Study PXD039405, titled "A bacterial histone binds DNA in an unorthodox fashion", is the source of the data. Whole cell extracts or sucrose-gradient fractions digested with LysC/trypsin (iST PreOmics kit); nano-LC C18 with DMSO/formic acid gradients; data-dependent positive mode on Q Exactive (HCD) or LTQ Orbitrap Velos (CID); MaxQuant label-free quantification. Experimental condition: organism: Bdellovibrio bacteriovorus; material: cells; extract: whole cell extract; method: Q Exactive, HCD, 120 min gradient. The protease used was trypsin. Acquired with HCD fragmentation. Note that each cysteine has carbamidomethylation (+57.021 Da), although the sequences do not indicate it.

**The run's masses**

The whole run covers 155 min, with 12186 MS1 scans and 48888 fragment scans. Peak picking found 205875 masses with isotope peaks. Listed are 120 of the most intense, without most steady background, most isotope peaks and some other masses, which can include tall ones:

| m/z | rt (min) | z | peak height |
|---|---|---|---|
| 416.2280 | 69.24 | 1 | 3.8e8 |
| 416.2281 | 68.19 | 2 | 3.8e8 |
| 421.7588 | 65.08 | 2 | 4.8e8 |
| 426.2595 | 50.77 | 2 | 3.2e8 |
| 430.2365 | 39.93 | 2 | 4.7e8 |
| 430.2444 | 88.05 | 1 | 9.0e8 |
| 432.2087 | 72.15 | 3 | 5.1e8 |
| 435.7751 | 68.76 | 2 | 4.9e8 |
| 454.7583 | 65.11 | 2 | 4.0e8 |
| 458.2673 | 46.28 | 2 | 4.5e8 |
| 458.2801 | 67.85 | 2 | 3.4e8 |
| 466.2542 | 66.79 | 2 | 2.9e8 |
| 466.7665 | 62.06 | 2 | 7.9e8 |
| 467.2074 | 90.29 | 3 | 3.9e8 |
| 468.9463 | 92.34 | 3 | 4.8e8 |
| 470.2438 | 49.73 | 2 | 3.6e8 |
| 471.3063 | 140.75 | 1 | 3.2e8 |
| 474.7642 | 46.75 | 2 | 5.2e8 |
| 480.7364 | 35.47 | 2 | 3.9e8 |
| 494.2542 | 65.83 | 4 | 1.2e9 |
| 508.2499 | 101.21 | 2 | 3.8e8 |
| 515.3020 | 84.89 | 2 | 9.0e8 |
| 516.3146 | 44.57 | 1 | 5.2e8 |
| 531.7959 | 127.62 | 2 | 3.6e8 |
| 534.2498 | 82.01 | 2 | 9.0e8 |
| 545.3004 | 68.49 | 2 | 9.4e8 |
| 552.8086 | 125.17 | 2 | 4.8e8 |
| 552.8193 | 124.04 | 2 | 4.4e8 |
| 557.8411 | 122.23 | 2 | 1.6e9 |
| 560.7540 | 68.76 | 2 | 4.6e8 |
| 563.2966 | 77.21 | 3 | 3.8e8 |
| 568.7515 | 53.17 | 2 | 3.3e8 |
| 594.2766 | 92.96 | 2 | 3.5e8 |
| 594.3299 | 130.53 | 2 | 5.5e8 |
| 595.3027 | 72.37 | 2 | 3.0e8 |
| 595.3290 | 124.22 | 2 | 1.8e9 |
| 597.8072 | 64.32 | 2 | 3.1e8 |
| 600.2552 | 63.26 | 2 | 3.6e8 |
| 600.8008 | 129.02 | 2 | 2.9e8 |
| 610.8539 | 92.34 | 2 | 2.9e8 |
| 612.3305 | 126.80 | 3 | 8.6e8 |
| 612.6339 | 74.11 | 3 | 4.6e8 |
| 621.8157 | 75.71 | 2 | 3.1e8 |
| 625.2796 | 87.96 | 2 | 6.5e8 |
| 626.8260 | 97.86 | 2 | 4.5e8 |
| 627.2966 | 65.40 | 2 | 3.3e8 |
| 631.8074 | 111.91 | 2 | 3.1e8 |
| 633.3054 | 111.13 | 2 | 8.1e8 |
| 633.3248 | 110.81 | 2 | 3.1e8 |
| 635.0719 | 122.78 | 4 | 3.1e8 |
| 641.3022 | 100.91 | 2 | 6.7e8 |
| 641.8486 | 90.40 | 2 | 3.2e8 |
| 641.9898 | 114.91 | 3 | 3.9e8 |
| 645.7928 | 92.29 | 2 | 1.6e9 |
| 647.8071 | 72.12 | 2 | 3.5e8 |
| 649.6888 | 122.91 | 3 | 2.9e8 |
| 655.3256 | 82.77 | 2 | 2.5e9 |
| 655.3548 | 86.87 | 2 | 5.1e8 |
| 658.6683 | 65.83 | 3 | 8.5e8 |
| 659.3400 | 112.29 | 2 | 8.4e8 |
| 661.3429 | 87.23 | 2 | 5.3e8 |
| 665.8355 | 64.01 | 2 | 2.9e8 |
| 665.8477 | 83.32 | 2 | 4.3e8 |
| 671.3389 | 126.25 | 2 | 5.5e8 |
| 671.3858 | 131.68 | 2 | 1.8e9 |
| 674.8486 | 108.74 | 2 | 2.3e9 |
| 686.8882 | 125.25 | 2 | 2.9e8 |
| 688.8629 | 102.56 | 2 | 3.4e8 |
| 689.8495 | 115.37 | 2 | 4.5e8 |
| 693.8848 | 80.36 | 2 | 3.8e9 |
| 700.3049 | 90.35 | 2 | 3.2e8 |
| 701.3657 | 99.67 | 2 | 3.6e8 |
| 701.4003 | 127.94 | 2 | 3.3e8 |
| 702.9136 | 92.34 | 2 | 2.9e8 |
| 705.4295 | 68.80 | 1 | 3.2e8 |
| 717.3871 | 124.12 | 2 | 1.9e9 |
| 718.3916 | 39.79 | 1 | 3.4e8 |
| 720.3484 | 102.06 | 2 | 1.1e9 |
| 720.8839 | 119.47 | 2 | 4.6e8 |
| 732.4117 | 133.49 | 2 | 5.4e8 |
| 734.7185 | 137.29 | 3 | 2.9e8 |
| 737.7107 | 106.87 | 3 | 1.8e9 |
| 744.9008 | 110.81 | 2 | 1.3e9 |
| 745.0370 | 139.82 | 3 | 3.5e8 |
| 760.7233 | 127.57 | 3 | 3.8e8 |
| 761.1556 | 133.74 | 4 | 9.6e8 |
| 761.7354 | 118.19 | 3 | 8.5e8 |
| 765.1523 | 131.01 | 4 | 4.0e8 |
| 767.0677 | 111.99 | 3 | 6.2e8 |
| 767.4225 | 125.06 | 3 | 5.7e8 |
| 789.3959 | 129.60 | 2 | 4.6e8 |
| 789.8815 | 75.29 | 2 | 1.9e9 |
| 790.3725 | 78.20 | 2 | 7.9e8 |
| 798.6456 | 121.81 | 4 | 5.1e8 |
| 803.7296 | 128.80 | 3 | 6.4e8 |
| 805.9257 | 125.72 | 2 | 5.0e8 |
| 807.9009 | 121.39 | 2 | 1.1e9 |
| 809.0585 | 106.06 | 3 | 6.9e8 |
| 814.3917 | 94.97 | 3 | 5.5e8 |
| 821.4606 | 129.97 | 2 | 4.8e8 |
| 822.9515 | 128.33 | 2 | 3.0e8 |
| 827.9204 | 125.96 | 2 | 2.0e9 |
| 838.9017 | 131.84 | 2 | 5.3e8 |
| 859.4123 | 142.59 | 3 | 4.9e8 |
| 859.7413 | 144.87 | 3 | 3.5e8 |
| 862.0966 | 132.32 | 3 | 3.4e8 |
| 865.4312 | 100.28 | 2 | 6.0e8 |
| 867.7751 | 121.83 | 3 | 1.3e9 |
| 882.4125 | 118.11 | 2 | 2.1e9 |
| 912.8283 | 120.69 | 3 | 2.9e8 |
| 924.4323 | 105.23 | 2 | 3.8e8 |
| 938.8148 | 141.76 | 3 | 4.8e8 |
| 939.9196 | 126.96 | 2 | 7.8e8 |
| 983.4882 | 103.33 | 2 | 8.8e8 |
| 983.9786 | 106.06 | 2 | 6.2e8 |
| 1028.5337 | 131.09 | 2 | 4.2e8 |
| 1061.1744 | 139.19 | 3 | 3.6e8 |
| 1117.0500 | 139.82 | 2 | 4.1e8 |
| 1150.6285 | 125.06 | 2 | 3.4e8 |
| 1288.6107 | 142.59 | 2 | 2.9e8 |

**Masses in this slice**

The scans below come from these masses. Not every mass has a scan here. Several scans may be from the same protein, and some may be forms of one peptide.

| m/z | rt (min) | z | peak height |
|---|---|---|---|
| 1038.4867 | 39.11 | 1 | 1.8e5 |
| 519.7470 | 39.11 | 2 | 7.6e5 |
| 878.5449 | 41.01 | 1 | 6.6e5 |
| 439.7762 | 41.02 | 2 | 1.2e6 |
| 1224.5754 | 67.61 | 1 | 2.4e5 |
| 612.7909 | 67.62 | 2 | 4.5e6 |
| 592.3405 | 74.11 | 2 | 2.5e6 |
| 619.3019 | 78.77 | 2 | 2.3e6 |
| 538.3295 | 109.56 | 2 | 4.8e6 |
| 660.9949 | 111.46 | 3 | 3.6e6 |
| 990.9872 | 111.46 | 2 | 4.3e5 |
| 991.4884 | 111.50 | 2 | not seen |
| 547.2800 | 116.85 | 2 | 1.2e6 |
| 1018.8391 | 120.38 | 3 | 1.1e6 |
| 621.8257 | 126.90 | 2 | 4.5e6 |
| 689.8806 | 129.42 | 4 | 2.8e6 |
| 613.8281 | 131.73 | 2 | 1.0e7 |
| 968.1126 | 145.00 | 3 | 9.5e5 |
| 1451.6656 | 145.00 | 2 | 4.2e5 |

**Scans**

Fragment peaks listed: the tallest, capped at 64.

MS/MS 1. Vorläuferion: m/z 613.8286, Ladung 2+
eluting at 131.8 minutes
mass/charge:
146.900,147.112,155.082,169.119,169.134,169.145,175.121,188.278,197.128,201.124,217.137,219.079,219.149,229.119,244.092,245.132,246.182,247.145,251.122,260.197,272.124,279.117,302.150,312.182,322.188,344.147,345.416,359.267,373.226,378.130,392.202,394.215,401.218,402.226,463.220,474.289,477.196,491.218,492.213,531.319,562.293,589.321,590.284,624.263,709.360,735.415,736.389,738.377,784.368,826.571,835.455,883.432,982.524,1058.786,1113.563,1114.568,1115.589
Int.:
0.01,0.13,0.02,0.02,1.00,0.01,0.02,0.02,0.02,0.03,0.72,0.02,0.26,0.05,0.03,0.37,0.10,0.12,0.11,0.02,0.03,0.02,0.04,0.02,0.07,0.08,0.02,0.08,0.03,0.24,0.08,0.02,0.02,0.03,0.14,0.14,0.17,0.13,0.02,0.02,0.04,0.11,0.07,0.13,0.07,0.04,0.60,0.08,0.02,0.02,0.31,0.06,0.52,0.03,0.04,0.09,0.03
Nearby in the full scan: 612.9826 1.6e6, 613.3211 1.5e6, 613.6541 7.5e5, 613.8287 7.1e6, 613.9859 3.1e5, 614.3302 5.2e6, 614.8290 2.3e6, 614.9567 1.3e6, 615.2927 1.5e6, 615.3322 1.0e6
Hits:
1. LMFVFDDIVK (confident, 99%)
Protein: Flagellar motor switch protein FliG (B9G79_02455, A0A1Z3N547)
Annotation: a2 at 217.137; y6 at 736.389; y8 at 982.524; b2 at 245.132; y7 at 835.455; int FV-CO at 219.149; int FDD at 378.130; int VFDD at 477.196; y4 at 474.289; y1 at 147.112; int FV at 247.145; int MF-CO at 251.122; y5 at 589.321; y2 at 246.182; b3 at 392.202; int DDI at 344.147; y3 at 359.267; int DI at 229.119; y9 at 1113.563; int DI-CO at 201.124; int FVF at 394.215; int MF at 279.117

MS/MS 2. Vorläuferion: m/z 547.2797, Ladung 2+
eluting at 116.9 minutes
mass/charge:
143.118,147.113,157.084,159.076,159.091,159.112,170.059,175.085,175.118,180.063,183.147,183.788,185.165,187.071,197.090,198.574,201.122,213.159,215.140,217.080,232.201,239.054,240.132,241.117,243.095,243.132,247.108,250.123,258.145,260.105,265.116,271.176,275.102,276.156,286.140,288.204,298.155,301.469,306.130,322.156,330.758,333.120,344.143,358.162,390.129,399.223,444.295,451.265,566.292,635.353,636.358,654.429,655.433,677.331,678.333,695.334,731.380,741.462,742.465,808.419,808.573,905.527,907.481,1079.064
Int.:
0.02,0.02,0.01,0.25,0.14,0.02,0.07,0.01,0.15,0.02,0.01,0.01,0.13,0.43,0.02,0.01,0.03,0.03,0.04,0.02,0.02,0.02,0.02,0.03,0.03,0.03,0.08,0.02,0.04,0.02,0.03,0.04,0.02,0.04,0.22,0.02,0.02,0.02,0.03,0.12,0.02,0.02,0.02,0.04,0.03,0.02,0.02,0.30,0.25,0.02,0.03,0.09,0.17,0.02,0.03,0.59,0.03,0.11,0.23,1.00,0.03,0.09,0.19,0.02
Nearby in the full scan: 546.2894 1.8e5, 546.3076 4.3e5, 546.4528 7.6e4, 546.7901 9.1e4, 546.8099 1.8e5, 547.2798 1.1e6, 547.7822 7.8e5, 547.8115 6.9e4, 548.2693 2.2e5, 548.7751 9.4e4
Hits:
1. DAVLEDYLR (confident, 99%)
Protein: Tyrosine specific protein phosphatase (Bd0771, Q6MPS3)
Annotation: y6 at 808.419; y5 at 695.334; b2 at 187.071; y3 at 451.265; y4 at 566.292; a2 at 159.076; b3 at 286.140; y7 at 907.481; y1 at 175.118; int VL-CO at 185.165; a3 at 258.145; int LED at 358.162; y2-NH3 at 271.176; int LE-CO at 215.140; int LE at 243.132; int VL at 213.159; b4 at 399.223; y2 at 288.204

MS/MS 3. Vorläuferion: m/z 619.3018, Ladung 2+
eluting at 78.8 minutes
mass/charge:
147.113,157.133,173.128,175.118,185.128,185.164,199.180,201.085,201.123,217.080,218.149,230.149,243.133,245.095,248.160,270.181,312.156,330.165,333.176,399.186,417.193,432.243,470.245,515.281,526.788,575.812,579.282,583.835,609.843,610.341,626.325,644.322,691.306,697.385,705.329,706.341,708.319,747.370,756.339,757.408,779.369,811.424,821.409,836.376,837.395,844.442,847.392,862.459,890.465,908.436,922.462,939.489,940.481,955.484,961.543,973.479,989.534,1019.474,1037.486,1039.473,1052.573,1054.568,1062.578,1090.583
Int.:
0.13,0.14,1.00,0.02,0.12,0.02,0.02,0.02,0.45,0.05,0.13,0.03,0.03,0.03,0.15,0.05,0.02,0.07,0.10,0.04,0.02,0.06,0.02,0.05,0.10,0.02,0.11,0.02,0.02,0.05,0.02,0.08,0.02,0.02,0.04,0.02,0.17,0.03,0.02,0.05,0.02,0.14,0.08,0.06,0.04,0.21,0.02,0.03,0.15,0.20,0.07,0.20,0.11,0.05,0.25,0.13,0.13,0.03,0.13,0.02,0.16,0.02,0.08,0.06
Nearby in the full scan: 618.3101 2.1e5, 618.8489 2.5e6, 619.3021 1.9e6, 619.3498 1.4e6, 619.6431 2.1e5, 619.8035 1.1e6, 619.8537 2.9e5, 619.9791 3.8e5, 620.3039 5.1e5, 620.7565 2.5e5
Hits:
1. SLESLEM(ox)VDAK (confident, 99%)
Protein: Flagellar motor switch protein FliG (B9G79_02455, A0A1Z3N547)
Annotation: a2 at 173.128; b2 at 201.123; y8-CH4SO at 844.442; y8 at 908.436; y6 at 708.319; y9 at 1037.486; y9-CH4SO at 973.479; y1 at 147.113; y2 at 218.149; y5 at 579.282; y3 at 333.176; y6-CH4SO at 644.322; y7 at 821.409; b3 at 330.165; y4 at 432.243; int ES at 217.080; y7-CH4SO at 757.408; y5-CH4SO at 515.281; b4-H2O at 399.186; int LE at 243.133; y9-H2O at 1019.474; b3-H2O at 312.156; b4 at 417.193

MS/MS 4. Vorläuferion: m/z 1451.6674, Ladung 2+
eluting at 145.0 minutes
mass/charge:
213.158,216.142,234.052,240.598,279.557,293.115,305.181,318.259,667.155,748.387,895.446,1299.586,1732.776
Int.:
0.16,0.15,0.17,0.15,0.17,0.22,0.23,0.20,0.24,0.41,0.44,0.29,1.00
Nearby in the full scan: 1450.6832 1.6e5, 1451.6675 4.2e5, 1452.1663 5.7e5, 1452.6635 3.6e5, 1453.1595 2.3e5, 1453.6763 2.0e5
Hits:
1. VLEEYYEMISETEDYIFSENISAK (possible, 60%)
Protein: Flagellar motor switch protein FliG (B9G79_02455, A0A1Z3N547), if the peptide is right
Annotation: y15 at 1732.776; y8 at 895.446; y7 at 748.387; y3 at 305.181; b2 at 213.158

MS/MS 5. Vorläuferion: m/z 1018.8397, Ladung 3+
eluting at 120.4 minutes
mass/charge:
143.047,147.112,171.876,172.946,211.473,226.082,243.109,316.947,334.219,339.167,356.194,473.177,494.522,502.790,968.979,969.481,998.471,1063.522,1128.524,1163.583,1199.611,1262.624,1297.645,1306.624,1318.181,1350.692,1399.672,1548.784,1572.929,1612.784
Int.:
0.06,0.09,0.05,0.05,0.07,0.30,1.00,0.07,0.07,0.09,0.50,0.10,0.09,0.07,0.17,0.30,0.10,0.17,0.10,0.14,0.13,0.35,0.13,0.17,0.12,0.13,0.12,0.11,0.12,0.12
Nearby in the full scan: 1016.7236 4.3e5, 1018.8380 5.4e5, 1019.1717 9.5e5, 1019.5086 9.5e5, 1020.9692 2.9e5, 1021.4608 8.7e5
Hits:
1. NQLSNTATVEQAALGGVHPVAEM(ox)LNVMDK at M+1 (unlikely, 30%)
2. NQLSNTATVEQAALGGVHPVAEMLNVM(ox)DK at M+1 (unlikely, 20%)
3. NQLSNTATVEQ(deam)AALGGVHPVAEM(ox)LNVMDK (unlikely, 10%)
Protein: Flagellar motor switch protein FliG (B9G79_02455, A0A1Z3N547), if the peptide is right
Annotation under the best match: b2 at 243.109; b3 at 356.194; y11 at 1262.624; b2-NH3 at 226.082; y25-NH3²⁺ at 1297.645; y15 at 1612.784; y12 at 1399.672; y15-CH4SO at 1548.784; y1 at 147.112; b3-NH3 at 339.167

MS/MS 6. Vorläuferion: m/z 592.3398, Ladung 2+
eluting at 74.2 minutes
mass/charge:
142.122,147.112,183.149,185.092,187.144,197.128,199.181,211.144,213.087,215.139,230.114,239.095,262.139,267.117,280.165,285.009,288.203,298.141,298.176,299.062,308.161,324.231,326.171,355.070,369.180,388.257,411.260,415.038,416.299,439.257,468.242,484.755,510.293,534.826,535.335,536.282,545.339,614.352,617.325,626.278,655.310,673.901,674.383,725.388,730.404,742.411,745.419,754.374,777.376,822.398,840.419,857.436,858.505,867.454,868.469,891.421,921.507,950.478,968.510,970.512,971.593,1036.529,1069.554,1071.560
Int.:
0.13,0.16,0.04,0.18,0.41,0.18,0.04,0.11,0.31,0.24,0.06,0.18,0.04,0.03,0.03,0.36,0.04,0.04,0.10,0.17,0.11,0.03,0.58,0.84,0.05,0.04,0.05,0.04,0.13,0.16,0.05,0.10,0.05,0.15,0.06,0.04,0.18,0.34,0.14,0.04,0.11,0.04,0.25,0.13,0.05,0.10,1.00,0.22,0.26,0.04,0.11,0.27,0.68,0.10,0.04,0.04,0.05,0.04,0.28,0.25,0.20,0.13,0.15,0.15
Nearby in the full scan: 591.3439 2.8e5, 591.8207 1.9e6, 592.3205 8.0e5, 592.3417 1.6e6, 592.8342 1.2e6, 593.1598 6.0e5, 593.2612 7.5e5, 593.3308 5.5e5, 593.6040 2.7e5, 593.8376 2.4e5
Hits:
1. DPLLAEEIRK (confident, 99%)
Protein: Flagellar motor switch protein FliG (B9G79_02455, A0A1Z3N547)
Annotation: y6 at 745.419; y7 at 858.505; b3 at 326.171; b2 at 213.087; y5 at 674.383; y8 at 971.593; a2 at 185.092; y4 at 545.339; b4 at 439.257; y1 at 147.112; y9²⁺ at 534.826; y3 at 416.299; b3-H2O at 308.161; a3 at 298.176; a4 at 411.260; b5 at 510.293; int PLL at 324.231
Probable second peptide in the scan: ITLDQPEAAVK, 2+, precursor 592.83. Ions: b2 at 215.139; y4 at 388.257; y6 at 614.352; y7 at 742.411; y8 at 857.436

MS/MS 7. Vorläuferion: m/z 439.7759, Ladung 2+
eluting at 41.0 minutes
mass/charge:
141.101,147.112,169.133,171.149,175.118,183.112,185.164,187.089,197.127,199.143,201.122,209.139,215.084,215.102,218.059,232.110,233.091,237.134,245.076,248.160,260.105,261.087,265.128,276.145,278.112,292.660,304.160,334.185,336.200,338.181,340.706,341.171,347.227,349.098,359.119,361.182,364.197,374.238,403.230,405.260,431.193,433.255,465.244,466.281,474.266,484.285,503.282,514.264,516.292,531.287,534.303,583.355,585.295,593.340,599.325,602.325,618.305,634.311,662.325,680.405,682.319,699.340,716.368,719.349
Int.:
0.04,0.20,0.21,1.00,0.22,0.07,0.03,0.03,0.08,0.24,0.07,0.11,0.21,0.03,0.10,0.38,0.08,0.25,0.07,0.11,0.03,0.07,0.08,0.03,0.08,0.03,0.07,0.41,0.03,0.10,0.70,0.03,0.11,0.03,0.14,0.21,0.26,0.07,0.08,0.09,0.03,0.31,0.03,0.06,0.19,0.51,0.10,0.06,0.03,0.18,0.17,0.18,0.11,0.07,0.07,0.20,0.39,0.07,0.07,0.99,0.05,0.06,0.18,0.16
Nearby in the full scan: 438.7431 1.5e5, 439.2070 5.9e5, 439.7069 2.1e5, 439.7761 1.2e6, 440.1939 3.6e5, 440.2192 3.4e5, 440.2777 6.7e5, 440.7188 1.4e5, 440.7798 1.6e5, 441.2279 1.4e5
Hits:
1. VVPVHVTK (confident, 99%)
Protein: Flagellar motor switch protein FliG (B9G79_02455, A0A1Z3N547)
Annotation: a2 at 171.149; y6 at 680.405; y6²⁺ at 340.706; y4 at 484.285; int PVH at 334.185; int VPVH at 433.255; b2 at 199.143; y1 at 147.112; y5 at 583.355; int PVHVT at 534.303; y2 at 248.160; y3 at 347.227; int HVT at 338.181; int VHV at 336.200
Probable second peptide in the scan: CGMQVER, 2+, precursor 440.19. Ions: y1 at 175.118; b2 at 218.059; y2 at 304.160; b3 at 349.098; y3 at 403.230; y4 at 531.287; y5 at 662.325; y6 at 719.349

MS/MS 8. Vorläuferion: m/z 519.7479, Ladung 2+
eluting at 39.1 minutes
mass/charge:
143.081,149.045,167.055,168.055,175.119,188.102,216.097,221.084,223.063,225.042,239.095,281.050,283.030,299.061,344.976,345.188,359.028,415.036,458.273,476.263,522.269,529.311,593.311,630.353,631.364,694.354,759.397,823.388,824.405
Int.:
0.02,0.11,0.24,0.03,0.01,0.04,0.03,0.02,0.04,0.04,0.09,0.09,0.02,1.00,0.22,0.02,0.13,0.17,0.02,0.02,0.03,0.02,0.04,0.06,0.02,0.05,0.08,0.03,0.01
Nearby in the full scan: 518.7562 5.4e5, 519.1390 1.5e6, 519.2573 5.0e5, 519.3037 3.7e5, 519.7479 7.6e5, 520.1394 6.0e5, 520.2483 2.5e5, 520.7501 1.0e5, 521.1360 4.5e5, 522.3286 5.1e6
Hits:
1. NTETAIM(ox)SR (probable, 90%)
Protein: Flagellar motor switch protein FliG (B9G79_02455, A0A1Z3N547)
Annotation: y7-CH4SO at 759.397; y6-CH4SO at 630.353; y6 at 694.354; a2 at 188.102; y5 at 593.311; b2 at 216.097; y7 at 823.388; y4 at 522.269; y5-CH4SO at 529.311; y4-CH4SO at 458.273; y3-CH4SO at 345.188; y1 at 175.119

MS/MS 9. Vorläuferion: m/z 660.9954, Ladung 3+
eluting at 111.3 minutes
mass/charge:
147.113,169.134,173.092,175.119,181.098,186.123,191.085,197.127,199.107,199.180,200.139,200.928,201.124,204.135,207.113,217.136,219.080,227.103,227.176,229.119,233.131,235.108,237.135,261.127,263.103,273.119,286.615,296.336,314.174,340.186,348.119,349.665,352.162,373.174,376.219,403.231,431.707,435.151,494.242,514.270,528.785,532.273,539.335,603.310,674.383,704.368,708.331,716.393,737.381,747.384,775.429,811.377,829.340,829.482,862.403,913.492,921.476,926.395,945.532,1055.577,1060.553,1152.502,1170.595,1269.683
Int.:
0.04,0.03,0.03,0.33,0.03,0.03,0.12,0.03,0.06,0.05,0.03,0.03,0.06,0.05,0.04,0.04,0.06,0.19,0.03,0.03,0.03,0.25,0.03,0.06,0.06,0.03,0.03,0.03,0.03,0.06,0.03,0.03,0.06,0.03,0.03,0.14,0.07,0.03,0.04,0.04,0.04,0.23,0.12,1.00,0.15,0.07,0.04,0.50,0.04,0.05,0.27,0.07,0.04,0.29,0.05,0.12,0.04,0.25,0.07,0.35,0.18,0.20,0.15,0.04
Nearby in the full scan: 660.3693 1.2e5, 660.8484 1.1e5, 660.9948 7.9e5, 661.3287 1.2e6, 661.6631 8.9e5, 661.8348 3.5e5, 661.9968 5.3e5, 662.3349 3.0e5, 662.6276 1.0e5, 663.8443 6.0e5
Hits:
1. M(ox)ANLEHVDPELIAEIDR (confident, 99%)
Protein: Flagellar motor switch protein FliG (B9G79_02455, A0A1Z3N547)
Annotation: y5 at 603.310; y6 at 716.393; y9 at 1055.577; y1 at 175.119; y7 at 829.482; b8 at 926.395; y4 at 532.273; b10 at 1152.502; int PE at 227.103; y10 at 1170.595; y3 at 403.231; a2 at 191.085; b7 at 811.377; int HVD at 352.162; int PE-CO at 199.107; b2 at 219.080; int PEL at 340.186; int ID-CO at 201.124; b8-CH4SO at 862.403; int LI-CO at 199.180; b7-CH4SO at 747.384; y11 at 1269.683; y2-NH3 at 273.119; int LI at 227.176; int ID at 229.119; int HV at 237.135
Probable second peptide in the scan: DFDGLTGQLTAGK, 2+, precursor 661.83. Ions: y1 at 147.113; y2 at 204.135; b2 at 263.103; y4 at 376.219; b4 at 435.151; y7 at 674.383; y8 at 775.429; y10 at 945.532

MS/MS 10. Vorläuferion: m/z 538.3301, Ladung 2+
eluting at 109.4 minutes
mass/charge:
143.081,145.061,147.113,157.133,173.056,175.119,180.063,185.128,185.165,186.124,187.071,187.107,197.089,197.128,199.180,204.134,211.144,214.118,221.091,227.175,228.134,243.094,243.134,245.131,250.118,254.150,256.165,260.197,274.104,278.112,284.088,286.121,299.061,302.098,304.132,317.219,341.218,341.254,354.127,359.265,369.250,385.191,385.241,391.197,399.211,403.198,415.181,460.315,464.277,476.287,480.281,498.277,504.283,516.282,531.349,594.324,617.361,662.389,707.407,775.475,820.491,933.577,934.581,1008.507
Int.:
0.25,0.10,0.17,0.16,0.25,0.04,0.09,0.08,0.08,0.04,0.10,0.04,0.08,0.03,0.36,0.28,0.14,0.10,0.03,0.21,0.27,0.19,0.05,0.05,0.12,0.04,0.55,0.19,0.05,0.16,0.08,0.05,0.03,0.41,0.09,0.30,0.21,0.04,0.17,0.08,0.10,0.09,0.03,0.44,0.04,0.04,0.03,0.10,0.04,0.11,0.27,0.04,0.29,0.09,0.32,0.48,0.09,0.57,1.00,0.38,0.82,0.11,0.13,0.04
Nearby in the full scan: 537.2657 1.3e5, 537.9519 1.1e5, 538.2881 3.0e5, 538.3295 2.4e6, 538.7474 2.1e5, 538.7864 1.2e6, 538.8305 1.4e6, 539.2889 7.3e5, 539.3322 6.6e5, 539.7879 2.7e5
Hits:
1. AAILINYLGK (confident, 99%)
Protein: Flagellar motor switch protein FliG (B9G79_02455, A0A1Z3N547)
Annotation: y6 at 707.407; y7 at 820.491; b3 at 256.165; y5 at 594.324; int INY at 391.197; y3 at 317.219; int LINY at 504.283; y2 at 204.134; y4 at 480.281; b2 at 143.081; int LIN at 341.218; y1 at 147.113; y8 M+1 at 934.581; y8 at 933.577; b4 at 369.250; y2-H2O at 186.124; y2-NH3 at 187.107; a4 at 341.254
Probable second peptide in the scan: DGELMATVLK, 2+, precursor 538.79. Ions: b2 at 173.056; y2 at 260.197; b3 at 302.098; y3 at 359.265; b4 at 415.181; y4 at 460.315; y5 at 531.349; y6 at 662.389; y7 at 775.475

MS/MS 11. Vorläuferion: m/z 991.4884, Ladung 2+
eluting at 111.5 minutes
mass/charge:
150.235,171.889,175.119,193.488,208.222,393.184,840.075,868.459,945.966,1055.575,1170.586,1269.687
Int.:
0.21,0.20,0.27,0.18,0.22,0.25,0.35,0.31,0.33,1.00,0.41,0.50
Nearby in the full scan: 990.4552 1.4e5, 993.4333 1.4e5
Hits:
1. M(ox)ANLEHVDPELIAEIDR at M+1 (probable, 90%)
Protein: Flagellar motor switch protein FliG (B9G79_02455, A0A1Z3N547)
Annotation: y9 at 1055.575; y11 at 1269.687; y10 at 1170.586; y1 at 175.119

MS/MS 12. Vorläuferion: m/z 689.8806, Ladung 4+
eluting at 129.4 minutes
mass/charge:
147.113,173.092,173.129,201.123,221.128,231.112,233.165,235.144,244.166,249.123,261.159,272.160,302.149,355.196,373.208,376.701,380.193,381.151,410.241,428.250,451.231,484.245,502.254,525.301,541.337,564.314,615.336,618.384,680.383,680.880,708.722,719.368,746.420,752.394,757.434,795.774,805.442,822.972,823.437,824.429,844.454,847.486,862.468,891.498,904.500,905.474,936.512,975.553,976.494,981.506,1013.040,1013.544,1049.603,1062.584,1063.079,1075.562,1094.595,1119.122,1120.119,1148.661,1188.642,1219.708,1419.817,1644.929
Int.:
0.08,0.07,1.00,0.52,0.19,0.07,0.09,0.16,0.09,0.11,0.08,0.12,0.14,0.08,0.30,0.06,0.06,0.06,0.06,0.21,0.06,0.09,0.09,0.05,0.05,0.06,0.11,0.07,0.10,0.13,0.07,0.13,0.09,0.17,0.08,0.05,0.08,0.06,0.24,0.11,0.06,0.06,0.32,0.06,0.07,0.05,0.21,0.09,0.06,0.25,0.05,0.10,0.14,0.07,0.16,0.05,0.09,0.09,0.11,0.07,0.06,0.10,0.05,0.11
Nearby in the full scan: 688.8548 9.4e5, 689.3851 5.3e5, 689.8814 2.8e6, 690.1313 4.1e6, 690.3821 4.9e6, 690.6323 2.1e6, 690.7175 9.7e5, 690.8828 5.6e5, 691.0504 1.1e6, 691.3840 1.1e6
Hits:
1. SLATFLVNEHPQTVAVILAHLEPEK (confident, 99%)
Protein: Flagellar motor switch protein FliG (B9G79_02455, A0A1Z3N547)
Annotation: a2 at 173.129; b2 at 201.123; b4 at 373.208; y7 at 823.437; y8 at 936.512; int TF-CO at 221.128; y6 at 752.394; b20-NH3²⁺ at 1063.079; y9 at 1049.603; b3 at 272.160; y5 at 615.336; y15 at 1644.929; int TF at 249.123; y18²⁺ M+1 at 1013.544; y11 at 1219.708; y20³⁺ at 746.420; y4-H2O at 484.245; y4 at 502.254; a3 at 244.166; int FL-CO at 233.165; y20²⁺ at 1119.122; y1 at 147.113; int FL at 261.159; b4-H2O at 355.196; y19³⁺ at 708.722; int TF-H2O at 231.112; int AT at 173.092; y19²⁺ at 1062.584; y10 at 1148.661; y6²⁺ at 376.701; y15²⁺ at 822.972; y16²⁺ at 891.498; int HLE at 380.193; int AHLE at 451.231; int NEH at 381.151; y18²⁺ at 1013.040; y13 at 1419.817; y9²⁺ at 525.301

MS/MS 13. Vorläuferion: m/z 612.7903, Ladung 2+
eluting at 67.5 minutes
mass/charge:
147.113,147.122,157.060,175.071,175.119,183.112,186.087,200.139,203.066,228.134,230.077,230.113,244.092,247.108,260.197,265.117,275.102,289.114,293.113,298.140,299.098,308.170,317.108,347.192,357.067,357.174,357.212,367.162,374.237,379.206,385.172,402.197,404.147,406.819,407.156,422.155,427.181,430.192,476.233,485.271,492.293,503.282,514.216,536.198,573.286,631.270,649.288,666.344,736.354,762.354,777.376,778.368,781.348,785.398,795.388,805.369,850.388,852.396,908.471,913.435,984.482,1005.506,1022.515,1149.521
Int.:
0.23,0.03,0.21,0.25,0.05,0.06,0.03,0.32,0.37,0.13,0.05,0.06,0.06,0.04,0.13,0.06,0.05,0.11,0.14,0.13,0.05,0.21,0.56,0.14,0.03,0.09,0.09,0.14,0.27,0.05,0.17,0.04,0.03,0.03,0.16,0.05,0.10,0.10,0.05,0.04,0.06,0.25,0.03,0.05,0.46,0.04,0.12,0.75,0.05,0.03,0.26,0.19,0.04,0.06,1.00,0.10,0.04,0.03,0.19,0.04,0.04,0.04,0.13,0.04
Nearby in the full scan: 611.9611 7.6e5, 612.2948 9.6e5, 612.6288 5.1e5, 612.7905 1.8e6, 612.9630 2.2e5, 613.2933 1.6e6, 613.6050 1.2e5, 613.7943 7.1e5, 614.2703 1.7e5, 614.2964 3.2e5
Hits:
1. SDNIEYENLK (confident, 99%)
Protein: Flagellar motor switch protein FliG (B9G79_02455, A0A1Z3N547)
Annotation: y6 at 795.388; y5 at 666.344; b3 at 317.108; b2 at 203.066; int NI-CO at 200.139; y3 at 374.237; y6-H2O at 777.376; a2 at 175.071; y4 at 503.282; y1 at 147.113; y6-NH3 at 778.368; y7 at 908.471; int YEN at 407.156; int EY at 293.113; int NI at 228.134; y2 at 260.197; y8 at 1022.515; a3 at 289.114; b4 at 430.192; int NIE at 357.174; y3-NH3 at 357.212; int EN at 244.092; int EY-CO at 265.117; b3-H2O at 299.098; int EY-H2O at 275.102; int DN at 230.077; int EYE at 422.155; int EYEN at 536.198; a4 at 402.197; y4-H2O at 485.271; int EYE-H2O at 404.147
Probable second peptide in the scan: IGHIAYEEANYPEAEK, 3+, precursor 611.96. Ions: b3 at 308.170; y3 at 347.192; y4 at 476.233; b5 at 492.293; y5 at 573.286; y6 at 736.354; y7 at 850.388; b8 at 913.435; b9 at 984.482

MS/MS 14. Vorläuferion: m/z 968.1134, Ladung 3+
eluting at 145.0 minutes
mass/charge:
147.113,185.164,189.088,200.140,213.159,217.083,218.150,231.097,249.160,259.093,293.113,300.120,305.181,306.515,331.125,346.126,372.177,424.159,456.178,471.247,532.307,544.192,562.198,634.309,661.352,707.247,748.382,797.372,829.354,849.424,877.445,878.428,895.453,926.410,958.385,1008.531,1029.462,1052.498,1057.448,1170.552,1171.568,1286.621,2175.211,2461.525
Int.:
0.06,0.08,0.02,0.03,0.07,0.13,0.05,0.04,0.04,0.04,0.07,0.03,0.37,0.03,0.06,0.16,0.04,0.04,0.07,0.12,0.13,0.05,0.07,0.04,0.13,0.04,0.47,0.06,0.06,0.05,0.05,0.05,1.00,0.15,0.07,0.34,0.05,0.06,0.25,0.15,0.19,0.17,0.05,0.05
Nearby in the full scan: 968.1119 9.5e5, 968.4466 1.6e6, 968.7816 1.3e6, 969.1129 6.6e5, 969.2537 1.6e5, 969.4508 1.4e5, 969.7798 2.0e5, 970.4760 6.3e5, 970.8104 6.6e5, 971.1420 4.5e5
Hits:
1. VLEEYYEMISETEDYIFSENISAK (confident, 99%)
Protein: Flagellar motor switch protein FliG (B9G79_02455, A0A1Z3N547)
Annotation: y8 at 895.453; y7 at 748.382; y3 at 305.181; y9 at 1008.531; b8 at 1057.448; y11 at 1286.621; int TED at 346.126; b9 at 1170.552; b7 at 926.410; y5 at 532.307; int SE at 217.083; y6 at 661.352; b4 at 471.247; a2 at 185.164; b2 at 213.159; int EYY at 456.178; int EY at 293.113; int SEN at 331.125; y1 at 147.113; b6 at 797.372; y8-H2O at 877.445; y2 at 218.150; y8-NH3 at 878.428; a8 at 1029.462; int EE at 259.093; b5 at 634.309; int LEE at 372.177; int ET at 231.097; y2-H2O at 200.140; int SE-CO at 189.088

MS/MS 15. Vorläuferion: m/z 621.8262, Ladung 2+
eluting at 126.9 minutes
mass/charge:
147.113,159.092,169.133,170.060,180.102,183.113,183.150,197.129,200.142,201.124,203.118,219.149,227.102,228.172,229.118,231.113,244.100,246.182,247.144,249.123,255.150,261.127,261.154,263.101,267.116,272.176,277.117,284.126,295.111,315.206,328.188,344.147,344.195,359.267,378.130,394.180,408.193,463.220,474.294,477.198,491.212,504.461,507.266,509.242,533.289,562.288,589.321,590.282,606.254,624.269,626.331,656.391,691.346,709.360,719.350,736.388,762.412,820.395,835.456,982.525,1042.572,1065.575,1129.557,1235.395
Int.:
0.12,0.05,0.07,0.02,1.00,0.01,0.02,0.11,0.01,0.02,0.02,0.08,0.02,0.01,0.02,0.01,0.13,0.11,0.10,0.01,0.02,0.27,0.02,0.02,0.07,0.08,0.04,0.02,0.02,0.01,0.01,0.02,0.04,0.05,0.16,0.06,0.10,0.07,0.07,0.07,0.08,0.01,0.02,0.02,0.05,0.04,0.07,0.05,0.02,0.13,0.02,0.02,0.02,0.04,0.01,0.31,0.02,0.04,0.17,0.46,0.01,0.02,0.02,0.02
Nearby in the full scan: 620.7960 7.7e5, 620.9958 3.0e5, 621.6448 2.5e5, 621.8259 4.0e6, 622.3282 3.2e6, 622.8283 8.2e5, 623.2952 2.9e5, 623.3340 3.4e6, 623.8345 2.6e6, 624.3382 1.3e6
Relative to scan 1, this peptide measures about 16.00 Da heavier. Recurring here: that scan's y1, y2, y3, y4, y5, y6, y7 and y8. Shifted by that mass: that scan's b2 to 261.127, b3 to 408.193, y9 to 1129.557.
Hits:
1. LM(ox)FVFDDIVK (confident, 99%)
Protein: Flagellar motor switch protein FliG (B9G79_02455, A0A1Z3N547)
Annotation: y8 at 982.525; y6 at 736.388; b2 at 261.127; y7 at 835.456; int FDD at 378.130; y1 at 147.113; b2-CH4SO at 197.129; y2 at 246.182; b3 at 408.193; int FDDI at 491.212; int VFDD at 477.198; y4 at 474.294; y5 at 589.321; int M(ox)FV at 394.180; y3 at 359.267; b3-CH4SO at 344.195; int DDI at 344.147; y9 at 1129.557; int FVFD at 509.242; b4 at 507.266; int DIV at 328.188; y2-H2O at 228.172

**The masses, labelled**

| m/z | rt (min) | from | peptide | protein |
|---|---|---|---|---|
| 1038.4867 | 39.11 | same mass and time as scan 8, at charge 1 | NTETAIM(ox)SR | Flagellar motor switch protein FliG (A0A1Z3N547) |
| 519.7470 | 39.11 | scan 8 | NTETAIM(ox)SR | Flagellar motor switch protein FliG (A0A1Z3N547) |
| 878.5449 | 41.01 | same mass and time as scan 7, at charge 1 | VVPVHVTK | Flagellar motor switch protein FliG (A0A1Z3N547) |
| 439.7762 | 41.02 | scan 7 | VVPVHVTK | Flagellar motor switch protein FliG (A0A1Z3N547) |
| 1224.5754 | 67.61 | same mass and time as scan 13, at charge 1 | SDNIEYENLK | Flagellar motor switch protein FliG (A0A1Z3N547) |
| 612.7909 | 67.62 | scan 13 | SDNIEYENLK | Flagellar motor switch protein FliG (A0A1Z3N547) |
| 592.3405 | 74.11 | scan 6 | DPLLAEEIRK | Flagellar motor switch protein FliG (A0A1Z3N547) |
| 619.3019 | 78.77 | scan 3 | SLESLEM(ox)VDAK | Flagellar motor switch protein FliG (A0A1Z3N547) |
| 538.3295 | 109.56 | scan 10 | AAILINYLGK | Flagellar motor switch protein FliG (A0A1Z3N547) |
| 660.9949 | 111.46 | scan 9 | M(ox)ANLEHVDPELIAEIDR | Flagellar motor switch protein FliG (A0A1Z3N547) |
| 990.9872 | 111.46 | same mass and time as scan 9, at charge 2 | M(ox)ANLEHVDPELIAEIDR | Flagellar motor switch protein FliG (A0A1Z3N547) |
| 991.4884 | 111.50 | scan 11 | M(ox)ANLEHVDPELIAEIDR at M+1 | Flagellar motor switch protein FliG (A0A1Z3N547) |
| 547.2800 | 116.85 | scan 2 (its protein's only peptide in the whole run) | DAVLEDYLR | Tyrosine specific protein phosphatase (Q6MPS3) (rests on one peptide) |
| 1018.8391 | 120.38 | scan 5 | NQLSNTATVEQAALGGVHPVAEM(ox)LNVMDK at M+1 (only a guess) | Flagellar motor switch protein FliG (A0A1Z3N547), if the peptide is right |
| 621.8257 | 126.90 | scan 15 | LM(ox)FVFDDIVK | Flagellar motor switch protein FliG (A0A1Z3N547) |
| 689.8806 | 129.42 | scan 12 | SLATFLVNEHPQTVAVILAHLEPEK | Flagellar motor switch protein FliG (A0A1Z3N547) |
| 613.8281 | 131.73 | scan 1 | LMFVFDDIVK | Flagellar motor switch protein FliG (A0A1Z3N547) |
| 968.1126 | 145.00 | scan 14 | VLEEYYEMISETEDYIFSENISAK | Flagellar motor switch protein FliG (A0A1Z3N547) |
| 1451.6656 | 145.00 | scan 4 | VLEEYYEMISETEDYIFSENISAK (uncertain) | Flagellar motor switch protein FliG (A0A1Z3N547), if the peptide is right |

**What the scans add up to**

- Scans 1, 3, 6, 7, 8, 9, 10, 11, 12, 13, 14 and 15: 10 peptides of Flagellar motor switch protein FliG (B9G79_02455, A0A1Z3N547). These scans cover residues 6-15, 20-29, 56-63, 65-88, 116-151, 171-187, 220-228 and 233-252 of its 344 residues. Scans 4 and 5 may belong here too.